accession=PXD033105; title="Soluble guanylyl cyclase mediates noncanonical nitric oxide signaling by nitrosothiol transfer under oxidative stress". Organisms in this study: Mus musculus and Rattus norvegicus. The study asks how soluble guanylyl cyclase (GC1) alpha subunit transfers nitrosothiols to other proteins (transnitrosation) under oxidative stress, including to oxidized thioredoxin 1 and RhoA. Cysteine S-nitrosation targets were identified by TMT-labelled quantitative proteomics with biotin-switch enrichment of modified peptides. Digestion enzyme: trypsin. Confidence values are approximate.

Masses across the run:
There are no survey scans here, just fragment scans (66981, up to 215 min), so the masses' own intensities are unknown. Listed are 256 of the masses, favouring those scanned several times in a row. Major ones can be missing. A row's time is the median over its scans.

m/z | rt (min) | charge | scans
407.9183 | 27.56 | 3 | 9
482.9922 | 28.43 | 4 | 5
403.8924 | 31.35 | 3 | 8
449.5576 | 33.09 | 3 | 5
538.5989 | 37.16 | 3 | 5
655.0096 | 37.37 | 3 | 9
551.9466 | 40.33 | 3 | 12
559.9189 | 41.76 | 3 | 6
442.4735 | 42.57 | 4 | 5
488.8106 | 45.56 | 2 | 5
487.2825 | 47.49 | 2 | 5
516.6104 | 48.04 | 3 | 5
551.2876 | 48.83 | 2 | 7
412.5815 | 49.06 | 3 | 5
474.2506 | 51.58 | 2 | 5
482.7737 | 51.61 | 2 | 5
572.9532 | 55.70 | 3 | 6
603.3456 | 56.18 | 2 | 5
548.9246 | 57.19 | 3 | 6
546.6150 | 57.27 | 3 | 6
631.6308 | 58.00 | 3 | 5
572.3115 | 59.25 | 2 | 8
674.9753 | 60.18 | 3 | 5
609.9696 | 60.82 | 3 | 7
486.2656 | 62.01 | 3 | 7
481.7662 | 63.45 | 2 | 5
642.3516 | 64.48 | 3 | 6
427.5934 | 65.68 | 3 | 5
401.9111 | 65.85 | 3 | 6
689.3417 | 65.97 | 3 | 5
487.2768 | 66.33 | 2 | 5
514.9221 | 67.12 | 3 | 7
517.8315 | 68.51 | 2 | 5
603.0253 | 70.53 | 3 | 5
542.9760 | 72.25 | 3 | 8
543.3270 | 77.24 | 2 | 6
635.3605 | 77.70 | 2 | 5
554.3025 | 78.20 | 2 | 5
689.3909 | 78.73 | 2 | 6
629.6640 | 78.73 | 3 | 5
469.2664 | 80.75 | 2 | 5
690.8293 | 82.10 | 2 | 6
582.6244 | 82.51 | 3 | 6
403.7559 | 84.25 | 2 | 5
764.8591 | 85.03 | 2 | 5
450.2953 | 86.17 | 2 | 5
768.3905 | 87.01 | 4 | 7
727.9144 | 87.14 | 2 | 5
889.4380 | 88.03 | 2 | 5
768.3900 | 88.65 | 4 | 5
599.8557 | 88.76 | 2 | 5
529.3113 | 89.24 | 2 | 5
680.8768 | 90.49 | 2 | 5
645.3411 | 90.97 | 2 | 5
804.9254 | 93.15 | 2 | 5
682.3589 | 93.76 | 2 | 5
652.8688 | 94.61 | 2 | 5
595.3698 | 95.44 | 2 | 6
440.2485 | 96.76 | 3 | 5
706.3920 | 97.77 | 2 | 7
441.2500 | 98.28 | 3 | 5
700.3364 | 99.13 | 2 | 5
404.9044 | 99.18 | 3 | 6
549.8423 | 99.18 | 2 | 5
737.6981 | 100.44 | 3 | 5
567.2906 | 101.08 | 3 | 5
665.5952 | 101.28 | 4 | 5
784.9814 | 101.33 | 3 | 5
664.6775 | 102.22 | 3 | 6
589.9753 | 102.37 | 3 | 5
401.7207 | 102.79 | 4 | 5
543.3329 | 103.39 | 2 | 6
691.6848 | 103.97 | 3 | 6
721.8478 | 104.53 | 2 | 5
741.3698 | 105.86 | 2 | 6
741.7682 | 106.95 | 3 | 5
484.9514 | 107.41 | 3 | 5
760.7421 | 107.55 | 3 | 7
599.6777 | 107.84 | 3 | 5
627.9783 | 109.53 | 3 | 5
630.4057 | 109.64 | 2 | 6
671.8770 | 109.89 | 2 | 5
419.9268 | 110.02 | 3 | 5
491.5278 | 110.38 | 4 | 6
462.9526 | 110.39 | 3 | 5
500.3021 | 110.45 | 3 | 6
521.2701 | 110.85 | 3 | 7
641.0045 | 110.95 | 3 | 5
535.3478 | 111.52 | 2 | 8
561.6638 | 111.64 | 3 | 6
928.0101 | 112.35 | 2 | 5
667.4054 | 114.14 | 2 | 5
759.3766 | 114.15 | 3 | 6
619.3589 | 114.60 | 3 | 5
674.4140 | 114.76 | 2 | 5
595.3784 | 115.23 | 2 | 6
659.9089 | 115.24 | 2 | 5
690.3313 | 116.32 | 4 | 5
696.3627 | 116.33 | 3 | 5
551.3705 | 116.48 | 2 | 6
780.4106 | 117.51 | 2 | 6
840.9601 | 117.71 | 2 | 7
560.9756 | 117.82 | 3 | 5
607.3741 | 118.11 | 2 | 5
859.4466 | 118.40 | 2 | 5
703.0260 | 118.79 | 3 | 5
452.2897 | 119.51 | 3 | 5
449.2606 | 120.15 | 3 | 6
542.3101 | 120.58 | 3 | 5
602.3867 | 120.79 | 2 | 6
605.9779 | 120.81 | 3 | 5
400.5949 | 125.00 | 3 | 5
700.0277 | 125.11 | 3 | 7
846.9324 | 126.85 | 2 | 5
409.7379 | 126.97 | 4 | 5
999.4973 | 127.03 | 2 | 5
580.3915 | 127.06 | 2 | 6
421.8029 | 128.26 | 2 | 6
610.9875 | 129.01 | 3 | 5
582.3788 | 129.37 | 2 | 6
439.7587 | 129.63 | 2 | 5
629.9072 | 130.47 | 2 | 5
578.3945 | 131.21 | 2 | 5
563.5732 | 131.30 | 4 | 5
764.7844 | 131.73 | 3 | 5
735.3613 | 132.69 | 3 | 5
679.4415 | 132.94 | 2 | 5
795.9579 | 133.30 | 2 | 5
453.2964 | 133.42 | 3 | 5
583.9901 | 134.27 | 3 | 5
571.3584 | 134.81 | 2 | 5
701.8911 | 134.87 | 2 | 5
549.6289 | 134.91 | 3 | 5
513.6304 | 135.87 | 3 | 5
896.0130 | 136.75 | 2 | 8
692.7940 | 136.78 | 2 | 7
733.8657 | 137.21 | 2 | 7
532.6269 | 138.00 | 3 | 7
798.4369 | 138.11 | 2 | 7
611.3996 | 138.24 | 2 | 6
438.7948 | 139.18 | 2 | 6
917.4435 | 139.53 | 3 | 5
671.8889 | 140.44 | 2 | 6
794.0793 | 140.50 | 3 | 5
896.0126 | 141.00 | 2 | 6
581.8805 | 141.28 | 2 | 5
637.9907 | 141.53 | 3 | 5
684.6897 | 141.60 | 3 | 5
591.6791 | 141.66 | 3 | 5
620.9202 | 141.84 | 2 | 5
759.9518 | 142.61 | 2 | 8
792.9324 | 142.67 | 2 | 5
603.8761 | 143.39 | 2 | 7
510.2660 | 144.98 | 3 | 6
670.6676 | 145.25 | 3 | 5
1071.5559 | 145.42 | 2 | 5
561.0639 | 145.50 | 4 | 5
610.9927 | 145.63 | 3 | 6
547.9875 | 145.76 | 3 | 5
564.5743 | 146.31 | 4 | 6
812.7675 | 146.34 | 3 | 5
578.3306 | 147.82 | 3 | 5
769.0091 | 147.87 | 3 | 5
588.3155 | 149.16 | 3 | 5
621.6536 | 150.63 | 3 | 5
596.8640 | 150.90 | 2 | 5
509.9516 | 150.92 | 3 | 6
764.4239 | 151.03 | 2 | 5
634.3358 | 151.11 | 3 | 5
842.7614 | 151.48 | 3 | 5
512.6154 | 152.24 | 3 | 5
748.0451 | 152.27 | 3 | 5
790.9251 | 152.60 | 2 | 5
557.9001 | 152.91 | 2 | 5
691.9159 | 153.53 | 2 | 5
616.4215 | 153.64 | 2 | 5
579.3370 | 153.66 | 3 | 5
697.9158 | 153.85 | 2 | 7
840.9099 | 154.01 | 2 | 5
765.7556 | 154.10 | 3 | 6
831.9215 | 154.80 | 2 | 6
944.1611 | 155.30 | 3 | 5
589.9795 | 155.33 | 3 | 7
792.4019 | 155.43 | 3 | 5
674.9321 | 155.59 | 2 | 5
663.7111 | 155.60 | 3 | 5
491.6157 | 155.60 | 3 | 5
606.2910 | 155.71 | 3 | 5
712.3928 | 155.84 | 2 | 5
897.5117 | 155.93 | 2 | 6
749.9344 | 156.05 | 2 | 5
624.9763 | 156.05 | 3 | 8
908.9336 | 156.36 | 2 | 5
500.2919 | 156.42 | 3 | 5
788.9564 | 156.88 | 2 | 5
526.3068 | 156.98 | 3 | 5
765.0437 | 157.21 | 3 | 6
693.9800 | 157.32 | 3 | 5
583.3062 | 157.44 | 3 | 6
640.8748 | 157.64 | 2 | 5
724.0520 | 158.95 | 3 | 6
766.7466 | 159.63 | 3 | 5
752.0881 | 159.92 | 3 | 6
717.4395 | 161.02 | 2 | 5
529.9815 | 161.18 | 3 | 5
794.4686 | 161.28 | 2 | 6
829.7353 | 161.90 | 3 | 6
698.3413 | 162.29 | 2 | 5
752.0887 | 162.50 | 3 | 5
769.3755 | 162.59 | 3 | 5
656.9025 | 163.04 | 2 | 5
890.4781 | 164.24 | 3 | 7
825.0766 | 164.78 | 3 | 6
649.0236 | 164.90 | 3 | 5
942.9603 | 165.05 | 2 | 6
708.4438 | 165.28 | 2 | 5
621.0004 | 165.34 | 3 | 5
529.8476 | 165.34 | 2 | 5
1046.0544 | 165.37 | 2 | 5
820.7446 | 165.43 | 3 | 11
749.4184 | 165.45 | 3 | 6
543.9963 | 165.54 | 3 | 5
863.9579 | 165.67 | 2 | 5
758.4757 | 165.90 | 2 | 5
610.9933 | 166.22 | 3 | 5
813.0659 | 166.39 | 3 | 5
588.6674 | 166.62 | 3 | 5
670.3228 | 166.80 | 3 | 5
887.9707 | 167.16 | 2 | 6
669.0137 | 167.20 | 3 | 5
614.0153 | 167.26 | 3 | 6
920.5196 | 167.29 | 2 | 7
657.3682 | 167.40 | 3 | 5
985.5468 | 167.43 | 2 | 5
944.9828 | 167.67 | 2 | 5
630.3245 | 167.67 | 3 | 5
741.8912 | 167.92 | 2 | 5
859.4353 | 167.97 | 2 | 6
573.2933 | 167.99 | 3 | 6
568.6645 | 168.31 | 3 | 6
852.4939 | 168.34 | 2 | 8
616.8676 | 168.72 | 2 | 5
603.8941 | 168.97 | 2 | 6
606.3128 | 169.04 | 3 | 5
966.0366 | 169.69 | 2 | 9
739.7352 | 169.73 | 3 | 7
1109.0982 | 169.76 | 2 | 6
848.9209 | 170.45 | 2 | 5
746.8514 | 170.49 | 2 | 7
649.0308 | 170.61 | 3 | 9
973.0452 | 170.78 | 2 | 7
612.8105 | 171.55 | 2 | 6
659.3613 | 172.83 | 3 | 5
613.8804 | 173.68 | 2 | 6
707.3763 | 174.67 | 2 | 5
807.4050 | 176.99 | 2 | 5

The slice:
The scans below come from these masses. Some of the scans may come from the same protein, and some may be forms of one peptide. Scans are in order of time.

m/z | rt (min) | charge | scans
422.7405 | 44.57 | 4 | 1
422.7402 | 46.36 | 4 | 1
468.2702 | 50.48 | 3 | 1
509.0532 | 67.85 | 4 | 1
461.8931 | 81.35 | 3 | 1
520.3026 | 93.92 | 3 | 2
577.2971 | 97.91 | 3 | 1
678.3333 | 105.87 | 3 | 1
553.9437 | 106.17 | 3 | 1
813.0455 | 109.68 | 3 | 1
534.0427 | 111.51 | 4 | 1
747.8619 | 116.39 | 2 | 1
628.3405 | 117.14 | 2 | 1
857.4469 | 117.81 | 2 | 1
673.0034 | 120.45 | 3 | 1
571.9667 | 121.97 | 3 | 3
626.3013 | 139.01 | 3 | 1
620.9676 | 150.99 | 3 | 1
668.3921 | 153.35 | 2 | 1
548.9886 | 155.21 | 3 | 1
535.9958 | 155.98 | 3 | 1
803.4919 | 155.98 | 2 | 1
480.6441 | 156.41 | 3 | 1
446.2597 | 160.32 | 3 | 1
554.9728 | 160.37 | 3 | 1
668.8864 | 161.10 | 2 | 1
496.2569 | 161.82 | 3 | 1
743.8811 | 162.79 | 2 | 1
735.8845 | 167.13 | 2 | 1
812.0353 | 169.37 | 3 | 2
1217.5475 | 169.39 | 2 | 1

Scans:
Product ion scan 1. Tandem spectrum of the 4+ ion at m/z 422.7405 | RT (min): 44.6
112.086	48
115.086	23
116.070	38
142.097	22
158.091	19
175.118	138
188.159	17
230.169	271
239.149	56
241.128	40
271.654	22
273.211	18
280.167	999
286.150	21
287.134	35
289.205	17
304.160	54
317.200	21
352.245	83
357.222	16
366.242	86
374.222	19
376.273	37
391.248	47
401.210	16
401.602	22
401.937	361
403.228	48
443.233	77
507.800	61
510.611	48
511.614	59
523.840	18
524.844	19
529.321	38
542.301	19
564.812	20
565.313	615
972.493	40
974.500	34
Identified fragments: 175.118: y1 +R; 304.160: y2 +E; 280.167: y4++ +VR; 317.200: b1 +[TMT6plex]-S; 374.222: b2 +G; 366.242: b3++ +K[TMT6plex]; 507.800: b6++ +PGE; 565.313: b7++ +D; 158.091: y1-NH3; 286.150: y2-H2O; 287.134: y2-NH3; 443.233: y3-NH3; 542.301: y4-NH3; 271.654: y4-NH3++; 289.205: a1; 112.086: immonium R-NH3; 230.169: cleaved tag
Peptide call: [TMT6plex]-SGK[TMT6plex]PGEDVRER - 0.99

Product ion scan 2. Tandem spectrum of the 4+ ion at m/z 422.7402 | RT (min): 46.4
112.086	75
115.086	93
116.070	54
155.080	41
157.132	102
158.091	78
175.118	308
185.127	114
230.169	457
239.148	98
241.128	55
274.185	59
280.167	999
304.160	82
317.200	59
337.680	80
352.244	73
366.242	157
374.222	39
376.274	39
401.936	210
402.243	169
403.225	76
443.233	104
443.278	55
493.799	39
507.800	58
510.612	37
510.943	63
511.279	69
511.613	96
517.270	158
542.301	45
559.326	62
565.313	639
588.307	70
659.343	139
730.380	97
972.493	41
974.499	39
The same precursor as scan 1, but 2 min later. The peaks in common include scan 1's b1, b2, b3++, b6++, b7++, y1, y2 and y4++.
Identified fragments: 175.118: y1 +R; 304.160: y2 +E; 559.326: y4 +VR; 280.167: y4++; 337.680: y5++ +D; 317.200: b1 +[TMT6plex]-S; 374.222: b2 +G; 366.242: b3++ +K[TMT6plex]; 443.278: b5++ +PG; 507.800: b6++ +E; 565.313: b7++ +D; 158.091: y1-NH3; 443.233: y3-NH3; 542.301: y4-NH3; 155.080: internal PG; 112.086: immonium R-NH3; 230.169: cleaved tag
Peptide call: [TMT6plex]-SGK[TMT6plex]PGEDVRER - 0.99

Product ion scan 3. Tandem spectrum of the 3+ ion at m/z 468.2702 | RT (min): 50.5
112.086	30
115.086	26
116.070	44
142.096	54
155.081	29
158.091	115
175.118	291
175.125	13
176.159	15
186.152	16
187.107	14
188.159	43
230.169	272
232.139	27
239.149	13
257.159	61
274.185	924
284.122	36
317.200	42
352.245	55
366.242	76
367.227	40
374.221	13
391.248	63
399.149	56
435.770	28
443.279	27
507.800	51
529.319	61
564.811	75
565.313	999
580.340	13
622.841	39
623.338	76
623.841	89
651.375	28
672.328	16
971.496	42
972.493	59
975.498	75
Against scan 2, the neutral mass is about 285.14 Da lighter. Shared peaks include scan 2's b1, b2, b3++, b5++, b6++, b7++ and y1. Moved by the same mass: scan 2's y4 to 274.185 (y2 here).
Identified fragments: 175.118: y1 +R; 274.185: y2 +V; 672.328: y6; 317.200: b1 +[TMT6plex]-S; 374.221: b2 +G; 366.242: b3++ +K[TMT6plex]; 443.279: b5++ +PG; 507.800: b6++ +E; 565.313: b7++ +D; 158.091: y1-NH3; 257.159: y2-NH3; 155.081: internal PG; 284.122: internal PGE; 399.149: internal PGED; 112.086: immonium R-NH3; 230.169: cleaved tag
Peptide call: [TMT6plex]-SGK[TMT6plex]PGEDVR - 0.99

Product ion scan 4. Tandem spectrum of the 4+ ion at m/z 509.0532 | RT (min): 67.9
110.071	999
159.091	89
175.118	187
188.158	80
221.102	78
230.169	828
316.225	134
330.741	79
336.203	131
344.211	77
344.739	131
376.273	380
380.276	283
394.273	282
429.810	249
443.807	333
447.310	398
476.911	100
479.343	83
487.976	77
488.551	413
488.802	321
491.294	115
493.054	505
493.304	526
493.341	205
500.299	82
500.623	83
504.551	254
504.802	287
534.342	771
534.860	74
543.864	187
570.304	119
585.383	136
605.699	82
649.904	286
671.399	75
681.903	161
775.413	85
Identified fragments: 376.273: y1 +K[TMT6plex]; 447.310: y2 +A; 534.342: y3 +S; 671.399: y4 +H; 336.203: y4++; 344.739: b2++ +[TMT6plex]-TK[TMT6plex]; 394.273: b3++ +V; 443.807: b4++ +V; 493.341: b5++ +V; 543.864: b6++ +T; 681.903: b8++ +M[Oxidation]E; 500.623: b9+++ +H; 534.860: b6-H2O++; 493.054: p-CH4SO++++; 504.551: p-H2O++++; 110.071: immonium H; 230.169: cleaved tag; 493.304: p-CH4SO++++ isotope; 504.802: p-H2O++++ isotope
Peptide call: [TMT6plex]-TK[TMT6plex]VVVTM[Oxidation]EHSAK[TMT6plex] - 0.99

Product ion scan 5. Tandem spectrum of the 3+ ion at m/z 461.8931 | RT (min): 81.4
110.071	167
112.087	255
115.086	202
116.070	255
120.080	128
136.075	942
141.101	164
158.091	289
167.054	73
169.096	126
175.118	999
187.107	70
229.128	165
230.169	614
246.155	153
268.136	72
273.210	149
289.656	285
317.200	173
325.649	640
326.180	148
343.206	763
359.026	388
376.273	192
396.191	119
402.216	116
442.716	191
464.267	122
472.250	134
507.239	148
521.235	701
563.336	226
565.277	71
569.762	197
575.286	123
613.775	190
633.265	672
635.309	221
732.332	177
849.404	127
Identified fragments: 175.118: y1 +R; 246.155: y2 +A; 343.206: y3 +P; 472.250: y4 +E; 635.309: y5 +Y; 849.404: y7 +DV; 268.136: b2++ +[TMT6plex]-C[Methylthio]R; 325.649: b3++ +D; 521.235: b6++ +VYE; 569.762: b7++ +P; 158.091: y1-NH3; 229.128: y2-NH3; 326.180: y3-NH3; 633.265: b3-NH3; 732.332: b4-NH3; 141.101: internal PA-CO; 169.096: internal PA; 112.087: immonium R-NH3; 136.075: immonium Y; 230.169: cleaved tag
Peptide call: [TMT6plex]-C[Methylthio]RDVYEPAR - 0.99

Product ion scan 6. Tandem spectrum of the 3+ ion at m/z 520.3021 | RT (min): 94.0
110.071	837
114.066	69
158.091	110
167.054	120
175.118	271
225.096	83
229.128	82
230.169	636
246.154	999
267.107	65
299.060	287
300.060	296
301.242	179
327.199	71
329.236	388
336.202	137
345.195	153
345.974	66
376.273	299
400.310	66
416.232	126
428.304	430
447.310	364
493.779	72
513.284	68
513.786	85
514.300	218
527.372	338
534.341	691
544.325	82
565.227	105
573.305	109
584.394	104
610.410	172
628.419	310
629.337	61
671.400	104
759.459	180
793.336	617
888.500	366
Against scan 4, this peptide measures about 474.30 Da lighter. Shared peaks include that scan's y1, y2, y3, y4 and y4++.
Identified fragments: 376.273: y1 +K[TMT6plex]; 447.310: y2 +A; 534.341: y3 +S; 671.400: y4 +H; 336.202: y4++; 329.236: b1 +[TMT6plex]-V; 428.304: b2 +V; 527.372: b3 +V; 628.419: b4 +T; 759.459: b5 +M; 888.500: b6 +E; 513.284: b7++ +H; 327.199: y4-H2O++; 610.410: b4-H2O; 301.242: a1; 400.310: a2; 514.300: p-H2O+++; 225.096: internal HS; 267.107: internal EH; 110.071: immonium H; 230.169: cleaved tag; 513.786: b7++ isotope
Peptide call: [TMT6plex]-VVVTMEHSAK[TMT6plex] - 0.99

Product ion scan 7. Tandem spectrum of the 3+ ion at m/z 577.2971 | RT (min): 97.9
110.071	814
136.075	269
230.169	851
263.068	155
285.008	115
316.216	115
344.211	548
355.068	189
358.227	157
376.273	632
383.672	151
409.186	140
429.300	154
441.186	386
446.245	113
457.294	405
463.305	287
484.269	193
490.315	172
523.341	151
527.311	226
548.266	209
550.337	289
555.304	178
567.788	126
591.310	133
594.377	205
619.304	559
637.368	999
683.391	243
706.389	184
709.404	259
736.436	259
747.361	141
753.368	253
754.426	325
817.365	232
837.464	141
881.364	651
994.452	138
Identified fragments: 376.273: y1 +K[TMT6plex]; 463.305: y2 +S; 550.337: y3 +S; 637.368: y4 +S; 736.436: y5 +V; 548.266: b4; 619.304: b5 +A; 881.364: b7 +M[Oxidation]D; 994.452: b8 +L; 484.269: b4-CH4SO; 555.304: b5-CH4SO; 817.365: b7-CH4SO; 591.310: a5; 230.169: cleaved tag
Peptide call: [TMT6plex]-GM[Oxidation]GGAM[Oxidation]DLVSSSK[TMT6plex] - 0.99
Another precursor seems to contribute: [TMT6plex]-NIPEAHQDAFK[TMT6plex], 3+, precursor 576.65. Ions: 457.294: b2; 523.341: y2; 594.377: y3; 683.391: b4; 709.404: y4; 754.426: b5; 837.464: y5

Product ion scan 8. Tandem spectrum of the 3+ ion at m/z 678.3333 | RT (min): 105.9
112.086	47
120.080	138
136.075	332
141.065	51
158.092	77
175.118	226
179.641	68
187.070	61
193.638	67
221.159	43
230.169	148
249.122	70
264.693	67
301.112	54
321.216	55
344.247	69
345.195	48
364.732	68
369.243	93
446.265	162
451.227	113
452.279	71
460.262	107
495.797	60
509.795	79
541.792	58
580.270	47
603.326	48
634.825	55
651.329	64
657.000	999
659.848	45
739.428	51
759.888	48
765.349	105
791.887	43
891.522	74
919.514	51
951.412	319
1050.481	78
Identified fragments: 175.118: y1 +R; 451.227: y3 +FE; 580.270: y4 +E; 765.349: y6 +NA; 951.412: y8 +GE; 1050.481: y9 +V; 193.638: b1++ +[TMT6plex]-R; 541.792: b7++; 634.825: b9++ +GE; 791.887: b12++ +NAE; 158.092: y1-NH3; 919.514: b6-CH4SO; 657.000: p-CH4SO+++; 301.112: internal GEN; 112.086: immonium R-NH3; 120.080: immonium F; 136.075: immonium Y; 230.169: cleaved tag
Peptide call: [TMT6plex]-RM[Oxidation]ISSYVGENAEFER - 0.99

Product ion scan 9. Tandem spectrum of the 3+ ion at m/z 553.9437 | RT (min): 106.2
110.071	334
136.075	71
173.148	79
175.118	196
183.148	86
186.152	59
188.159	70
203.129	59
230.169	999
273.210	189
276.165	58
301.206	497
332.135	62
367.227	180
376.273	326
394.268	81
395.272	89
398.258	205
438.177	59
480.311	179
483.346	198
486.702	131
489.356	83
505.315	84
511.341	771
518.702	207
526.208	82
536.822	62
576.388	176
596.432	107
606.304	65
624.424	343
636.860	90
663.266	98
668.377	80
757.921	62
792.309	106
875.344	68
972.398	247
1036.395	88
Identified fragments: 175.118: y1 +R; 276.165: y2 +T; 526.208: y4 +C[Methylthio]T; 663.266: y5 +H; 332.135: y5++; 792.309: y6 +E; 1036.395: y8 +PM[Oxidation]; 518.702: y8++; 301.206: b1 +[TMT6plex]-A; 398.258: b2 +P; 511.341: b3 +L; 624.424: b4 +I; 875.344: y7-CH4SO; 972.398: y8-CH4SO; 486.702: y8-CH4SO++; 273.210: a1; 483.346: a3; 596.432: a4; 110.071: immonium H; 230.169: cleaved tag
Peptide call: [TMT6plex]-APLIPM[Oxidation]EHC[Methylthio]TTR - 0.99

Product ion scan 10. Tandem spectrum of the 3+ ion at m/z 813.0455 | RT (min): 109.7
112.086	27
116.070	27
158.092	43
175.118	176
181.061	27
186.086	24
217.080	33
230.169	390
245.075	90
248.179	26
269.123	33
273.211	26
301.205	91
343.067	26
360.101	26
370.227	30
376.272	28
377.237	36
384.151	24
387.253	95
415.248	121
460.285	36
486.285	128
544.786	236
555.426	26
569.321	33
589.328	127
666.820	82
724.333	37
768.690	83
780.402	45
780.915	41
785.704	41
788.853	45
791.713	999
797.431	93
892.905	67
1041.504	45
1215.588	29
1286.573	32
Identified fragments: 175.118: y1 +R; 460.285: y4 +TAL; 589.328: y5 +E; 544.786: y9++; 666.820: y11++ +ED; 724.333: y12++ +D; 788.853: y13++ +E; 301.205: b1 +[TMT6plex]-A; 415.248: b2 +N; 486.285: b3 +A; 158.092: y1-NH3; 569.321: b4-CH4SO; 797.431: b6-CH4SO; 1041.504: b8-CH4SO; 273.211: a1; 387.253: a2; 791.713: p-CH4SO+++; 360.101: internal DED; 112.086: immonium R-NH3; 230.169: cleaved tag
Peptide call: [TMT6plex]-ANAM[Oxidation]LDEDEDERVDETALR - 0.99

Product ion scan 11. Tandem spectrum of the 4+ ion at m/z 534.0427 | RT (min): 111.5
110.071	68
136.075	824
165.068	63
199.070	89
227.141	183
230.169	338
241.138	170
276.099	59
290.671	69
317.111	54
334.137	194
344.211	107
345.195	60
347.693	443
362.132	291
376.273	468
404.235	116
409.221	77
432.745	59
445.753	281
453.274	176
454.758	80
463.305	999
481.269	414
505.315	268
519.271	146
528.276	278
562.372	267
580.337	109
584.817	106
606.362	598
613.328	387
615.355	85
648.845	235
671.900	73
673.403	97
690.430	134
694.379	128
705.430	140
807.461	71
Identified fragments: 376.273: y1 +K[TMT6plex]; 463.305: y2 +S; 562.372: y3 +V; 690.430: y4 +Q; 344.211: b2 +[TMT6plex]-GG; 481.269: b3 +H; 241.138: b3++; 580.337: b4 +V; 290.671: b4++; 694.379: b5 +N; 347.693: b5++; 807.461: b6 +L; 404.235: b6++; 454.758: b7++ +T; 528.276: b8++ +M[Oxidation]; 584.817: b9++ +L; 613.328: b10++ +G; 648.845: b11++ +A; 673.403: y4-NH3; 445.753: b7-H2O++; 519.271: b8-H2O++; 453.274: a3; 276.099: internal M[Oxidation]Q; 110.071: immonium H; 230.169: cleaved tag
Peptide call: [TMT6plex]-GGHVNLTM[Oxidation]LGAM[Oxidation]QVSK[TMT6plex] - 0.99

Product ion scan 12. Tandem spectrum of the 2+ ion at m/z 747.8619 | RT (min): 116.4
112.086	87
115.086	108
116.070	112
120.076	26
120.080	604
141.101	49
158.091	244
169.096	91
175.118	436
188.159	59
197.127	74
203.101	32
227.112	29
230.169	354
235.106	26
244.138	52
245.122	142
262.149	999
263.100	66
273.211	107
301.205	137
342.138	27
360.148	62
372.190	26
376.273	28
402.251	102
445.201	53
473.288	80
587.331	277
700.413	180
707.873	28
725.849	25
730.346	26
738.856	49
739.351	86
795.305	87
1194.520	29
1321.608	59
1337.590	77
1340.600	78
Identified fragments: 175.118: y1 +R; 795.305: y7; 1194.520: y11; 301.205: b1 +[TMT6plex]-A; 402.251: b2 +T; 473.288: b3 +A; 587.331: b4 +N; 700.413: b5 +L; 158.091: y1-NH3; 273.211: a1; 738.856: p-H2O++; 739.351: p-NH3++; 112.086: immonium R-NH3; 230.169: cleaved tag
Peptide call: [TMT6plex]-ATANLPAC[Methylthio]STDR - 0.99

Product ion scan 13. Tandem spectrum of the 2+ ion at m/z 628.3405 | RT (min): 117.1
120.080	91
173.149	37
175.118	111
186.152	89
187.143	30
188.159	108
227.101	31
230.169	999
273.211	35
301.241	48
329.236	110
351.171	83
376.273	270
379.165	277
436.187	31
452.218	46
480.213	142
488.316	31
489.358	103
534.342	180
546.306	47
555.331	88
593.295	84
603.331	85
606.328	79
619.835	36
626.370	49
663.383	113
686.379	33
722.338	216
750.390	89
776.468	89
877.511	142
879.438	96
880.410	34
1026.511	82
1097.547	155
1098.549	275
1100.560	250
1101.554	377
Identified fragments: 376.273: y1 +K[TMT6plex]; 534.342: y3 +GT; 663.383: y4 +E; 776.468: y5 +L; 877.511: y6 +T; 379.165: b1 +[TMT6plex]-C[Methylthio]; 480.213: b2 +T; 593.295: b3 +L; 722.338: b4 +E; 880.410: b6 +GT; 351.171: a1; 452.218: a2; 230.169: cleaved tag
Peptide call: [TMT6plex]-C[Methylthio]TLEGTK[TMT6plex] - 0.99

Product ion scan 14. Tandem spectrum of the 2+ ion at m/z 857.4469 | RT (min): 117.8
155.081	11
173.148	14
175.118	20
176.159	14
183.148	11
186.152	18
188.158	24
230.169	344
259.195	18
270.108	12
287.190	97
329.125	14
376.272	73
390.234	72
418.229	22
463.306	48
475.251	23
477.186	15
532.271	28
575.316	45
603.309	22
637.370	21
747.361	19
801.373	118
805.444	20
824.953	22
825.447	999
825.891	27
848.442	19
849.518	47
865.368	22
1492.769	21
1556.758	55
Against scan 7, this peptide measures about 15.99 Da lighter. Shared peaks include that scan's y1, y2 and y4. Shifted by that mass: scan 7's b4 to 532.271, b5 to 603.309, b7 to 865.368.
Identified fragments: 376.272: y1 +K[TMT6plex]; 463.306: y2 +S; 637.370: y4 +SS; 849.518: y6 +LV; 287.190: b1 +[TMT6plex]-G; 418.229: b2 +M; 475.251: b3 +G; 532.271: b4 +G; 603.309: b5 +A; 865.368: b7 +M[Oxidation]D; 801.373: b7-CH4SO; 259.195: a1; 390.234: a2; 575.316: a5; 825.447: p-CH4SO++; 848.442: p-H2O++; 230.169: cleaved tag
Peptide call: [TMT6plex]-GMGGAM[Oxidation]DLVSSSK[TMT6plex] - 0.99

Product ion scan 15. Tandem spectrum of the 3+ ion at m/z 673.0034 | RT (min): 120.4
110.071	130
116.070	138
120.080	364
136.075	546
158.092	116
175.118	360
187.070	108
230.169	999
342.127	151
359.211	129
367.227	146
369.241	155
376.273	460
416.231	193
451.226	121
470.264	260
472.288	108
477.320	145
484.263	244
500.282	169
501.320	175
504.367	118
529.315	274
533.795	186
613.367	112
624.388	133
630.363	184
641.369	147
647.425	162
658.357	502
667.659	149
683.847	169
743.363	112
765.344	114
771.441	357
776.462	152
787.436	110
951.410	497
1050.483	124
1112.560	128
Against scan 8, the neutral mass is about 15.99 Da lighter. The peaks in common include scan 8's y1, y3, y6, y8 and y9. Shifted by that mass, divided by the ion's charge: that scan's b7++ to 533.795.
Identified fragments: 175.118: y1 +R; 451.226: y3 +FE; 765.344: y6 +NAE; 951.410: y8 +GE; 1050.483: y9 +V; 359.211: b4++; 484.263: b6++ +SY; 533.795: b7++ +V; 683.847: b10++ +GEN; 158.092: y1-NH3; 500.282: b2-NH3; 613.367: b3-NH3; 787.436: b5-NH3; 120.080: immonium F; 136.075: immonium Y; 230.169: cleaved tag
Peptide call: [TMT6plex]-RMISSYVGENAEFER - 0.99

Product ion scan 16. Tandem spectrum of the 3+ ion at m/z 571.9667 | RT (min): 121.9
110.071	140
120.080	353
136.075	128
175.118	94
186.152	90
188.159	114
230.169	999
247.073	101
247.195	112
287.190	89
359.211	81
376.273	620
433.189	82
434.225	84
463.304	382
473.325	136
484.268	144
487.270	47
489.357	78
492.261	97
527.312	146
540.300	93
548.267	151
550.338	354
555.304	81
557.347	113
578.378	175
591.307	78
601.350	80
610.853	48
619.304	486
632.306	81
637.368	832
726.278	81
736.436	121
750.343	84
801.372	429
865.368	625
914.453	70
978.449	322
The same neutral mass as scan 14, in a different charge state, but 4 min later. A modification may sit on another residue here, which would move the fragments between the two sites. Recurring here: that scan's b1, b7, y1, y2 and y4.
Identified fragments: 376.273: y1 +K[TMT6plex]; 463.304: y2 +S; 550.338: y3 +S; 637.368: y4 +S; 736.436: y5 +V; 287.190: b1 +[TMT6plex]-G; 434.225: b2 +M[Oxidation]; 548.267: b4 +GG; 619.304: b5 +A; 750.343: b6 +M; 865.368: b7 +D; 978.449: b8 +L; 484.268: b4-CH4SO; 555.304: b5-CH4SO; 801.372: b7-CH4SO; 914.453: b8-CH4SO; 591.307: a5; 247.073: internal MD; 230.169: cleaved tag
Peptide call: [TMT6plex]-GM[Oxidation]GGAMDLVSSSK[TMT6plex] - 0.99

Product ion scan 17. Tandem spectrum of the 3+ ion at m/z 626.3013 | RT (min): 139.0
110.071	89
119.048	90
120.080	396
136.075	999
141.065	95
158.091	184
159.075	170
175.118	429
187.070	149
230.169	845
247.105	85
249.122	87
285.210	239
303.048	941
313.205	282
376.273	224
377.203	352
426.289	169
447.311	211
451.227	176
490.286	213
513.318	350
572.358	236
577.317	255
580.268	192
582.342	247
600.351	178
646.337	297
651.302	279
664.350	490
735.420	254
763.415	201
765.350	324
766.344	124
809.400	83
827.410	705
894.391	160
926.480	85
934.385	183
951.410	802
Relative to scan 8, the neutral mass is about 156.10 Da lighter. The peaks in common include that scan's y1, y3, y4, y6 and y8. Shifted by that mass: scan 8's y9 to 894.391 (y7 here).
Identified fragments: 175.118: y1 +R; 451.227: y3 +FE; 580.268: y4 +E; 651.302: y5 +A; 765.350: y6 +N; 894.391: y7 +E; 951.410: y8 +G; 377.203: b1 +[TMT6plex]-M[Oxidation]; 490.286: b2 +I; 577.317: b3 +S; 664.350: b4 +S; 827.410: b5 +Y; 926.480: b6 +V; 158.091: y1-NH3; 934.385: y8-NH3; 426.289: b2-CH4SO; 513.318: b3-CH4SO; 600.351: b4-CH4SO; 646.337: b4-H2O; 763.415: b5-CH4SO; 809.400: b5-H2O; 159.075: internal GE-CO; 187.070: internal GE; 120.080: immonium F; 136.075: immonium Y; 230.169: cleaved tag
Peptide call: [TMT6plex]-M[Oxidation]ISSYVGENAEFER - 0.99

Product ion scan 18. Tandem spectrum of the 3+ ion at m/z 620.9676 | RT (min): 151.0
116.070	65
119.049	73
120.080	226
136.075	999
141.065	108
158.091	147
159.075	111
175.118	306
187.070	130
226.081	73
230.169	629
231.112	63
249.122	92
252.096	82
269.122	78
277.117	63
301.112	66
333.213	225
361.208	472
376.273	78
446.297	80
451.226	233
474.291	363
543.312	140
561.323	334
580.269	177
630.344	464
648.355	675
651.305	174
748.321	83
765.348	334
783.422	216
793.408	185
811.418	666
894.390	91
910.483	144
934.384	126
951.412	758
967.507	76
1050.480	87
Compared with scan 17, the neutral mass is about 16.00 Da lighter. The peaks in common include scan 17's y1, y3, y4, y5, y6, y7 and y8. Shifted by that mass: scan 17's b1 to 361.208, b2 to 474.291, b3 to 561.323, b4 to 648.355, b5 to 811.418.
Identified fragments: 175.118: y1 +R; 451.226: y3 +FE; 580.269: y4 +E; 651.305: y5 +A; 765.348: y6 +N; 894.390: y7 +E; 951.412: y8 +G; 1050.480: y9 +V; 361.208: b1 +[TMT6plex]-M; 474.291: b2 +I; 561.323: b3 +S; 648.355: b4 +S; 811.418: b5 +Y; 910.483: b6 +V; 967.507: b7 +G; 158.091: y1-NH3; 748.321: y6-NH3; 934.384: y8-NH3; 543.312: b3-H2O; 630.344: b4-H2O; 793.408: b5-H2O; 333.213: a1; 446.297: a2; 783.422: a5; 159.075: internal GE-CO; 187.070: internal GE; 249.122: internal EF-CO; 277.117: internal EF; 301.112: internal GEN; 120.080: immonium F; 136.075: immonium Y; 230.169: cleaved tag
Peptide call: [TMT6plex]-MISSYVGENAEFER - 0.99

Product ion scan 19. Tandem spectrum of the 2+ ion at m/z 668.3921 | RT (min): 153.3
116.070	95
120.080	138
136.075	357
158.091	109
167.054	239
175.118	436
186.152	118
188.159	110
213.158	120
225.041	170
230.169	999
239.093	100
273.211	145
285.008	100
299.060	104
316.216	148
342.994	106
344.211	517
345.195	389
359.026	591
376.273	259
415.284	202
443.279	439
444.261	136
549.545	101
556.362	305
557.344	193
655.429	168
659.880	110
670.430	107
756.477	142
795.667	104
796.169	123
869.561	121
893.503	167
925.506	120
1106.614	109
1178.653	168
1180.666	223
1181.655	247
Identified fragments: 175.118: y1 +R; 893.503: y7; 344.211: b1 +[TMT6plex]-N; 443.279: b2 +V; 556.362: b3 +L; 655.429: b4 +V; 756.477: b5 +T; 869.561: b6 +L; 158.091: y1-NH3; 316.216: a1; 415.284: a2; 659.880: p-NH3++; 136.075: immonium Y; 230.169: cleaved tag
Peptide call: [TMT6plex]-NVLVTLYER - 0.99

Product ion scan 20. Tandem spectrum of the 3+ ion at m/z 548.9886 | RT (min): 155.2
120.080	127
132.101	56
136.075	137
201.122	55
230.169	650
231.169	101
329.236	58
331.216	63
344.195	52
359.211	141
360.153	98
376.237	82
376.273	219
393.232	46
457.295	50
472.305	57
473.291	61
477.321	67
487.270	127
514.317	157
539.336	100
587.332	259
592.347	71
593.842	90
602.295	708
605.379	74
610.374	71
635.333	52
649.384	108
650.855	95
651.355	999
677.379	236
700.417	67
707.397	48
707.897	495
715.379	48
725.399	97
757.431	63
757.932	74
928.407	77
Identified fragments: 132.101: y1 +I; 231.169: y2 +V; 359.211: b1 +[TMT6plex]-E; 487.270: b2 +Q; 602.295: b3 +D; 715.379: b4 +I; 593.842: b6++ +NK[TMT6plex]; 651.355: b7++ +D; 707.897: b8++ +L; 757.431: b9++ +V; 331.216: a1; 472.305: internal NK[TMT6plex]; 473.291: internal K[TMT6plex]D; 587.332: internal NK[TMT6plex]D; 700.417: internal DINK[TMT6plex]; 230.169: cleaved tag; 757.932: b9++ isotope
Peptide call: [TMT6plex]-EQDINK[TMT6plex]DLVI - 0.99

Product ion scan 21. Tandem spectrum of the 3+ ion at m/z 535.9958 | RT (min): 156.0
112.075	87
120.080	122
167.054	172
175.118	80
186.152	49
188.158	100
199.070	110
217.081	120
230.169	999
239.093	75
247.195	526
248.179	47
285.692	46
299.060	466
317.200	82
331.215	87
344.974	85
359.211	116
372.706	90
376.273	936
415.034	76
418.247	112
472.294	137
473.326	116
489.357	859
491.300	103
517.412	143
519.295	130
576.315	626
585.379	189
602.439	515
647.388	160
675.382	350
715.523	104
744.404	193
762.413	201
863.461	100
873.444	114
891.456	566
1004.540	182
Identified fragments: 376.273: y1 +K[TMT6plex]; 489.357: y2 +L; 602.439: y3 +L; 715.523: y4 +I; 317.200: b1 +[TMT6plex]-S; 418.247: b2 +T; 519.295: b3 +T; 576.315: b4 +G; 675.382: b5 +V; 762.413: b6 +S; 891.456: b7 +E; 1004.540: b8 +I; 744.404: b6-H2O; 873.444: b7-H2O; 491.300: a3; 647.388: a5; 863.461: a7; 199.070: internal SE-H2O; 217.081: internal SE; 230.169: cleaved tag
Peptide call: [TMT6plex]-STTGVSEILLK[TMT6plex] - 0.99

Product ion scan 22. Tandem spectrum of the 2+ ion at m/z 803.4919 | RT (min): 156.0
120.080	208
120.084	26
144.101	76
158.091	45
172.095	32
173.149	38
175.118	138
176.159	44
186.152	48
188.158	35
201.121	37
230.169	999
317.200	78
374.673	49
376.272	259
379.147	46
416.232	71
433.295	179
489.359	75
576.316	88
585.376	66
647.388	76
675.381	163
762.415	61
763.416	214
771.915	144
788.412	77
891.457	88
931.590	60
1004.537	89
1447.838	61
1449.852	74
Same neutral mass as scan 21, in a different charge state and at about the same time. The peaks in common include scan 21's b1, b4, b5, b6, b7, b8, y1 and y2.
Identified fragments: 376.272: y1 +K[TMT6plex]; 489.359: y2 +L; 931.590: y6; 317.200: b1 +[TMT6plex]-S; 576.316: b4 +TTG; 675.381: b5 +V; 762.415: b6 +S; 891.457: b7 +E; 1004.537: b8 +I; 647.388: a5; 230.169: cleaved tag
Peptide call: [TMT6plex]-STTGVSEILLK[TMT6plex] - 0.99

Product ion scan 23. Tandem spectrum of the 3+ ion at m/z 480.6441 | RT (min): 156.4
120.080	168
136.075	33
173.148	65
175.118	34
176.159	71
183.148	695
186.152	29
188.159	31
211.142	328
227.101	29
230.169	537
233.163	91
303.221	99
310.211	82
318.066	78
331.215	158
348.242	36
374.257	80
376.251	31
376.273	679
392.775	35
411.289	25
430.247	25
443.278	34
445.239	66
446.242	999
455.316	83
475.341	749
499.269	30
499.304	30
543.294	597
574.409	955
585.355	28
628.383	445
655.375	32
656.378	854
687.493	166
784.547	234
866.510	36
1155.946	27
Identified fragments: 376.273: y1 +K[TMT6plex]; 475.341: y2 +V; 574.409: y3 +V; 687.493: y4 +I; 784.547: y5 +P; 392.775: y5++; 331.215: b1 +[TMT6plex]-T; 446.242: b2 +D; 543.294: b3 +P; 656.378: b4 +I; 866.510: b6 +PI; 303.221: a1; 628.383: a4; 183.148: internal PI-CO; 211.142: internal PI; 310.211: internal PIV; 230.169: cleaved tag
Peptide call: [TMT6plex]-TDPIPIVVK[TMT6plex] - 0.99

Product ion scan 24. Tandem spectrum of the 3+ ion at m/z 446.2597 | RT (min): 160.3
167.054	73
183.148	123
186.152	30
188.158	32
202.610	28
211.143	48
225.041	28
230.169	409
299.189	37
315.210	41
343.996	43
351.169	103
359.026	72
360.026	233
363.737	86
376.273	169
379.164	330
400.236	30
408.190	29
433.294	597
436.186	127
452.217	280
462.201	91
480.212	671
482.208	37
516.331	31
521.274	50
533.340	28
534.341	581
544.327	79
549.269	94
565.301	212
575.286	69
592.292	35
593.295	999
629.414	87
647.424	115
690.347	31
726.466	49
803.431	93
Identified fragments: 376.273: y1 +K[TMT6plex]; 433.294: y2 +G; 534.341: y3 +T; 647.424: y4 +L; 379.164: b1 +[TMT6plex]-C[Methylthio]; 480.212: b2 +T; 593.295: b3 +L; 690.347: b4 +P; 803.431: b5 +L; 516.331: y3-H2O; 629.414: y4-H2O; 315.210: y4-H2O++; 726.466: y5-H2O; 363.737: y5-H2O++; 462.201: b2-H2O; 575.286: b3-H2O; 351.169: a1; 452.217: a2; 565.301: a3; 183.148: internal LP-CO; 211.143: internal LP; 230.169: cleaved tag
Peptide call: [TMT6plex]-C[Methylthio]TLPLTGK[TMT6plex] - 0.99

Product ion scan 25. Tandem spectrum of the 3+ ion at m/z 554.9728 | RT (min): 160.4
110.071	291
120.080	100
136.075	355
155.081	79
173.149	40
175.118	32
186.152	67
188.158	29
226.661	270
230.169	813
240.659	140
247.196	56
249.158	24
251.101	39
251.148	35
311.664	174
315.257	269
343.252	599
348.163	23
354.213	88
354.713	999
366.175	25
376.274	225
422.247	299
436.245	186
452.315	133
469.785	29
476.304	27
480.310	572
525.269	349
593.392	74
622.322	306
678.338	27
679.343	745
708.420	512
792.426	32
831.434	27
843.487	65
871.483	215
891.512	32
Identified fragments: 376.274: y1 +K[TMT6plex]; 525.269: y2 +C[Methylthio]; 622.322: y3 +P; 311.664: y3++; 679.343: y4 +G; 792.426: y5 +I; 343.252: b1 +[TMT6plex]-L; 480.310: b2 +H; 240.659: b2++; 593.392: b3 +L; 708.420: b4 +D; 354.713: b4++; 871.483: b5 +Y; 436.245: b5++; 315.257: a1; 452.315: a2; 843.487: a5; 155.081: internal GP; 251.148: internal HL; 366.175: internal HLD; 110.071: immonium H; 136.075: immonium Y; 230.169: cleaved tag
Peptide call: [TMT6plex]-LHLDYIGPC[Methylthio]K[TMT6plex] - 0.99

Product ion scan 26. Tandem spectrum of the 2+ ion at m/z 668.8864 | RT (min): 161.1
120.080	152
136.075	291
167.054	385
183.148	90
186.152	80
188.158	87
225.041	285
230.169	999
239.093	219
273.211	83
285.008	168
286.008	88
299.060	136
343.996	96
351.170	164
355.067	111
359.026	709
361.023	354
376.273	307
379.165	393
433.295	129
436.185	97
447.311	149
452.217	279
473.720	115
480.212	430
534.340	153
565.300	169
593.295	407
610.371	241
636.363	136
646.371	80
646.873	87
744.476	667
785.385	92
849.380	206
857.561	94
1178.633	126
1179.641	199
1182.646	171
Same neutral mass as scan 24, in a different charge state. The peaks in common include that scan's b1, b2, b3, y1, y2 and y3.
Identified fragments: 376.273: y1 +K[TMT6plex]; 433.295: y2 +G; 534.340: y3 +T; 744.476: y5 +PL; 857.561: y6 +L; 379.165: b1 +[TMT6plex]-C[Methylthio]; 480.212: b2 +T; 593.295: b3 +L; 351.170: a1; 452.217: a2; 565.300: a3; 230.169: cleaved tag
Peptide call: [TMT6plex]-C[Methylthio]TLPLTGK[TMT6plex] - 0.99

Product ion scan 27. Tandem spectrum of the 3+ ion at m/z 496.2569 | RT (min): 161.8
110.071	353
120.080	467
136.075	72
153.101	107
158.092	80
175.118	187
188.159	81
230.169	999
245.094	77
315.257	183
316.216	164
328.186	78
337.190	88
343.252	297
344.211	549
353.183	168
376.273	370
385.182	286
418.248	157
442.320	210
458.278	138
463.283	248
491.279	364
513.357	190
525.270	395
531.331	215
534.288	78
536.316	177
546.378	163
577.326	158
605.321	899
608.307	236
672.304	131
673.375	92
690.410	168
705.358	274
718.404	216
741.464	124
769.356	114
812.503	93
Identified fragments: 376.273: y1 +K[TMT6plex]; 525.270: y2 +C[Methylthio]; 672.304: y3 +M[Oxidation]; 769.356: y4 +P; 385.182: y4++; 344.211: b1 +[TMT6plex]-N; 491.279: b2 +F; 605.321: b3 +N; 718.404: b4 +L; 608.307: y3-CH4SO; 705.358: y4-CH4SO; 353.183: y4-CH4SO++; 316.216: a1; 463.283: a2; 577.326: a3; 690.410: a4; 245.094: internal PM[Oxidation]; 120.080: immonium F; 230.169: cleaved tag
Peptide call: [TMT6plex]-NFNLPM[Oxidation]C[Methylthio]K[TMT6plex] - 0.99

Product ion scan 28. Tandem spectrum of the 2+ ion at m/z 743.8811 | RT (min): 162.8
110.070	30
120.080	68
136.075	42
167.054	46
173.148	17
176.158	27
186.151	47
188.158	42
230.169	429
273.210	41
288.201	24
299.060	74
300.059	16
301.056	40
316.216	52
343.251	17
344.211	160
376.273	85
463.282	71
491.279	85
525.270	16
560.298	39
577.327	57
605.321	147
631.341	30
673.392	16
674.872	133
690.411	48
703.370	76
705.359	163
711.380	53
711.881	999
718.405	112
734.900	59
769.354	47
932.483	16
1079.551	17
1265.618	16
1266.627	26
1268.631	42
The same neutral mass as scan 27, in a different charge state. The peaks in common include scan 27's b1, b2, b3, b4, y1, y2 and y4.
Identified fragments: 376.273: y1 +K[TMT6plex]; 525.270: y2 +C[Methylthio]; 769.354: y4 +PM[Oxidation]; 344.211: b1 +[TMT6plex]-N; 491.279: b2 +F; 605.321: b3 +N; 718.405: b4 +L; 705.359: y4-CH4SO; 932.483: y6-CH4SO; 1079.551: y7-CH4SO; 316.216: a1; 463.282: a2; 577.327: a3; 690.411: a4; 711.881: p-CH4SO++; 120.080: immonium F; 230.169: cleaved tag
Peptide call: [TMT6plex]-NFNLPM[Oxidation]C[Methylthio]K[TMT6plex] - 0.99

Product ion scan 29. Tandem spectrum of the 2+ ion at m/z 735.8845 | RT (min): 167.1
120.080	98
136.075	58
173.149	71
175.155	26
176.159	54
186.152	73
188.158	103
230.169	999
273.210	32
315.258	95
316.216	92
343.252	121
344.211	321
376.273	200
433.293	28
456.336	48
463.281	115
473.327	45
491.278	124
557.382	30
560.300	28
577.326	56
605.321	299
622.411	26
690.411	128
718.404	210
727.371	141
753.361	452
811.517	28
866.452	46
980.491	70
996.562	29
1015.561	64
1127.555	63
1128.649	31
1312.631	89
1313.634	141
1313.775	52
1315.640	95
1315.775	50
Relative to scan 28, this peptide measures about 15.99 Da lighter. Shared peaks include that scan's b1, b2, b3, b4 and y1. Shifted by that mass: scan 28's y4 to 753.361.
Identified fragments: 376.273: y1 +K[TMT6plex]; 753.361: y4 +PMC[Methylthio]; 866.452: y5 +L; 980.491: y6 +N; 1127.555: y7 +F; 344.211: b1 +[TMT6plex]-N; 491.278: b2 +F; 605.321: b3 +N; 718.404: b4 +L; 316.216: a1; 463.281: a2; 577.326: a3; 690.411: a4; 727.371: p-NH3++; 120.080: immonium F; 230.169: cleaved tag
Peptide call: [TMT6plex]-NFNLPMC[Methylthio]K[TMT6plex] - 0.99

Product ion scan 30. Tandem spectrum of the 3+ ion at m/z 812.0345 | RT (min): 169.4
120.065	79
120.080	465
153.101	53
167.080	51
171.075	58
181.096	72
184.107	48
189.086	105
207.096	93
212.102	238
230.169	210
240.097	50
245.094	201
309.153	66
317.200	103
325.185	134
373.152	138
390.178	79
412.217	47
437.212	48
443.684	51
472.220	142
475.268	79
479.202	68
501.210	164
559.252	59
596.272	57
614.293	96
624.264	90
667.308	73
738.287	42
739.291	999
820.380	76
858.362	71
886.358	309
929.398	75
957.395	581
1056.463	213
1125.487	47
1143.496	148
Identified fragments: 120.065: y1 +T; 207.096: y2 +S; 820.380: y7; 317.200: b1 +[TMT6plex]-S; 475.268: b3 +TG; 624.264: b4 +C[Methylthio]; 739.291: b5 +D; 886.358: b6 +F; 957.395: b7 +A; 1056.463: b8 +V; 1143.496: b9 +S; 189.086: y2-H2O; 1125.487: b9-H2O; 596.272: a4; 858.362: a6; 929.398: a7; 184.107: internal PN-CO; 212.102: internal PN; 245.094: internal M[Oxidation]P; 325.185: internal PNL; 373.152: internal PM[Oxidation]Q; 412.217: internal SPNL; 472.220: internal PNLM[Oxidation]; 501.210: internal PM[Oxidation]QQ; 614.293: internal PM[Oxidation]QQI; 120.080: immonium F; 230.169: cleaved tag
Peptide call: [TMT6plex]-STGC[Methylthio]DFAVSPNLM[Oxidation]PM[Oxidation]QQIST - 0.99

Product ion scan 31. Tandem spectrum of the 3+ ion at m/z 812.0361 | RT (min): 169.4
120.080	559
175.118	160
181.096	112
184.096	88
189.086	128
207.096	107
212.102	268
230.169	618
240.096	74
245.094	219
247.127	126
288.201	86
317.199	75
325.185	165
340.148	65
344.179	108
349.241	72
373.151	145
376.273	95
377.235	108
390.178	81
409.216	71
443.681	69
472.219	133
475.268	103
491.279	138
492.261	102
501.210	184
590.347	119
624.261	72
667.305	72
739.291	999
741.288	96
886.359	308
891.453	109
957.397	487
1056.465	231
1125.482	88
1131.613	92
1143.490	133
Same precursor as scan 30 and at about the same time. The peaks in common include that scan's b3, b4, b5, b6, b7, b8, b9 and y2.
Identified fragments: 207.096: y2 +ST; 317.199: b1 +[TMT6plex]-S; 475.268: b3 +TG; 624.261: b4 +C[Methylthio]; 739.291: b5 +D; 886.359: b6 +F; 957.397: b7 +A; 1056.465: b8 +V; 1143.490: b9 +S; 189.086: y2-H2O; 1125.482: b9-H2O; 212.102: internal PN; 245.094: internal M[Oxidation]P; 325.185: internal PNL; 373.151: internal PM[Oxidation]Q; 472.219: internal PNLM[Oxidation]; 501.210: internal PM[Oxidation]QQ; 120.080: immonium F; 230.169: cleaved tag
Peptide call: [TMT6plex]-STGC[Methylthio]DFAVSPNLM[Oxidation]PM[Oxidation]QQIST - 0.90

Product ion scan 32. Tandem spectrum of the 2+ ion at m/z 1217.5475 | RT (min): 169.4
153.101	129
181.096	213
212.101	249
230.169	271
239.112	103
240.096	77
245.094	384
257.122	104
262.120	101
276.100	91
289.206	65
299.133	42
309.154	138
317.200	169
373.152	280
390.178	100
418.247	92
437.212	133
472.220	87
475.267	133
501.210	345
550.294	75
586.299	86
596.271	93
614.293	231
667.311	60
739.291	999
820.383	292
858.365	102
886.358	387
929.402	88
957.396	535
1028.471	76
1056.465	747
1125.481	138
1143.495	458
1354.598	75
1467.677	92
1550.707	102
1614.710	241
The same neutral mass as scan 30, at another charge and at about the same time. Recurring here: that scan's b1, b3, b5, b6, b7, b8, b9 and y7.
Identified fragments: 820.383: y7; 317.200: b1 +[TMT6plex]-S; 418.247: b2 +T; 475.267: b3 +G; 739.291: b5 +C[Methylthio]D; 886.358: b6 +F; 957.396: b7 +A; 1056.465: b8 +V; 1143.495: b9 +S; 1354.598: b11 +PN; 1467.677: b12 +L; 1614.710: b13 +M[Oxidation]; 1125.481: b9-H2O; 1550.707: b13-CH4SO; 289.206: a1; 858.365: a6; 929.402: a7; 1028.471: a8; 212.101: internal PN; 245.094: internal M[Oxidation]P; 257.122: internal QQ; 276.100: internal M[Oxidation]Q; 299.133: internal SPN; 373.152: internal PM[Oxidation]Q; 472.220: internal PNLM[Oxidation]; 501.210: internal PM[Oxidation]QQ; 614.293: internal PM[Oxidation]QQI; 230.169: cleaved tag
Peptide call: [TMT6plex]-STGC[Methylthio]DFAVSPNLM[Oxidation]PM[Oxidation]QQIST - 0.99

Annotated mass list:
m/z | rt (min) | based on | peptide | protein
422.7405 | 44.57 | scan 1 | [TMT6plex]-SGK[TMT6plex]PGEDVRER | Oxct1
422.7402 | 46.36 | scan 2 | [TMT6plex]-SGK[TMT6plex]PGEDVRER | Oxct1
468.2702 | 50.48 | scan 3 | [TMT6plex]-SGK[TMT6plex]PGEDVR | Oxct1
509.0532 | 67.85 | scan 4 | [TMT6plex]-TK[TMT6plex]VVVTM[Oxidation]EHSAK[TMT6plex] | Oxct1
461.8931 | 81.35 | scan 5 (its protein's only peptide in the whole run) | [TMT6plex]-C[Methylthio]RDVYEPAR | Adprs (rests on one peptide)
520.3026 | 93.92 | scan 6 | [TMT6plex]-VVVTMEHSAK[TMT6plex] | Oxct1
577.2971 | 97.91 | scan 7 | [TMT6plex]-GM[Oxidation]GGAM[Oxidation]DLVSSSK[TMT6plex] | Oxct1
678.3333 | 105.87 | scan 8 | [TMT6plex]-RM[Oxidation]ISSYVGENAEFER | Oxct1
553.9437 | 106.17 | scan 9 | [TMT6plex]-APLIPM[Oxidation]EHC[Methylthio]TTR | Sparc
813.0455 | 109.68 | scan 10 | [TMT6plex]-ANAM[Oxidation]LDEDEDERVDETALR | Ubac1
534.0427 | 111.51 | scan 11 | [TMT6plex]-GGHVNLTM[Oxidation]LGAM[Oxidation]QVSK[TMT6plex] | Oxct1
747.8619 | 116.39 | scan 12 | [TMT6plex]-ATANLPAC[Methylthio]STDR | Ubac1
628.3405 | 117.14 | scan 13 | [TMT6plex]-C[Methylthio]TLEGTK[TMT6plex] | Sparc
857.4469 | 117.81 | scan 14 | [TMT6plex]-GMGGAM[Oxidation]DLVSSSK[TMT6plex] | Oxct1
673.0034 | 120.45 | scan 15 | [TMT6plex]-RMISSYVGENAEFER | Oxct1
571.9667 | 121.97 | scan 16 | [TMT6plex]-GM[Oxidation]GGAMDLVSSSK[TMT6plex] | Oxct1
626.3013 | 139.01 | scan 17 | [TMT6plex]-M[Oxidation]ISSYVGENAEFER | Oxct1
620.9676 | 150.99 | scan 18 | [TMT6plex]-MISSYVGENAEFER | Oxct1
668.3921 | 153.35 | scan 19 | [TMT6plex]-NVLVTLYER | Sparc
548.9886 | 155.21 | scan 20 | [TMT6plex]-EQDINK[TMT6plex]DLVI | Sparc
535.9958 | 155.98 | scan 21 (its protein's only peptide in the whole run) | [TMT6plex]-STTGVSEILLK[TMT6plex] | Fem1b (rests on one peptide)
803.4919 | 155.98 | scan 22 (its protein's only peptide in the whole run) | [TMT6plex]-STTGVSEILLK[TMT6plex] | Fem1b (rests on one peptide)
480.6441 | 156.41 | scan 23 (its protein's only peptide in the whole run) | [TMT6plex]-TDPIPIVVK[TMT6plex] | Gpatch8 (rests on one peptide)
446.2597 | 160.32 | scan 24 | [TMT6plex]-C[Methylthio]TLPLTGK[TMT6plex] | Oxct1
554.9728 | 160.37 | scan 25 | [TMT6plex]-LHLDYIGPC[Methylthio]K[TMT6plex] | Sparc
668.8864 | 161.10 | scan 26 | [TMT6plex]-C[Methylthio]TLPLTGK[TMT6plex] | Oxct1
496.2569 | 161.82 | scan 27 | [TMT6plex]-NFNLPM[Oxidation]C[Methylthio]K[TMT6plex] | Oxct1
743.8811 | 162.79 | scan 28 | [TMT6plex]-NFNLPM[Oxidation]C[Methylthio]K[TMT6plex] | Oxct1
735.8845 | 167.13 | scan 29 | [TMT6plex]-NFNLPMC[Methylthio]K[TMT6plex] | Oxct1
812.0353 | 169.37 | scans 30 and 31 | [TMT6plex]-STGC[Methylthio]DFAVSPNLM[Oxidation]PM[Oxidation]QQIST | Oxct1
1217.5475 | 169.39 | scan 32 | [TMT6plex]-STGC[Methylthio]DFAVSPNLM[Oxidation]PM[Oxidation]QQIST | Oxct1

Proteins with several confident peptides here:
- Scans 1, 2, 3, 4, 6, 7, 8, 11, 14, 15, 16, 17, 18, 24, 26, 27, 28, 29, 30, 31 and 32: 11 peptides of Succinyl-CoA:3-ketoacid coenzyme A transferase 1, mitochondrial (Oxct1, B2GV06, Rattus norvegicus). These scans cover residues 110-124, 229-236, 294-304, 391-406, 422-446, 456-463 and 501-520 of its 520 residues.
- Scans 9, 13, 19, 20 and 25: 5 peptides of SPARC (Sparc, P16975, Rattus norvegicus). These scans cover residues 128-134, 139-148, 171-179, 255-266 and 292-301 of its 301 residues.
- Scans 10 and 12: 2 peptides of Ubiquitin-associated domain-containing protein 1 (Ubac1, Q5XIR9, Rattus norvegicus). These scans cover residues 127-138 and 180-198 of its 409 residues.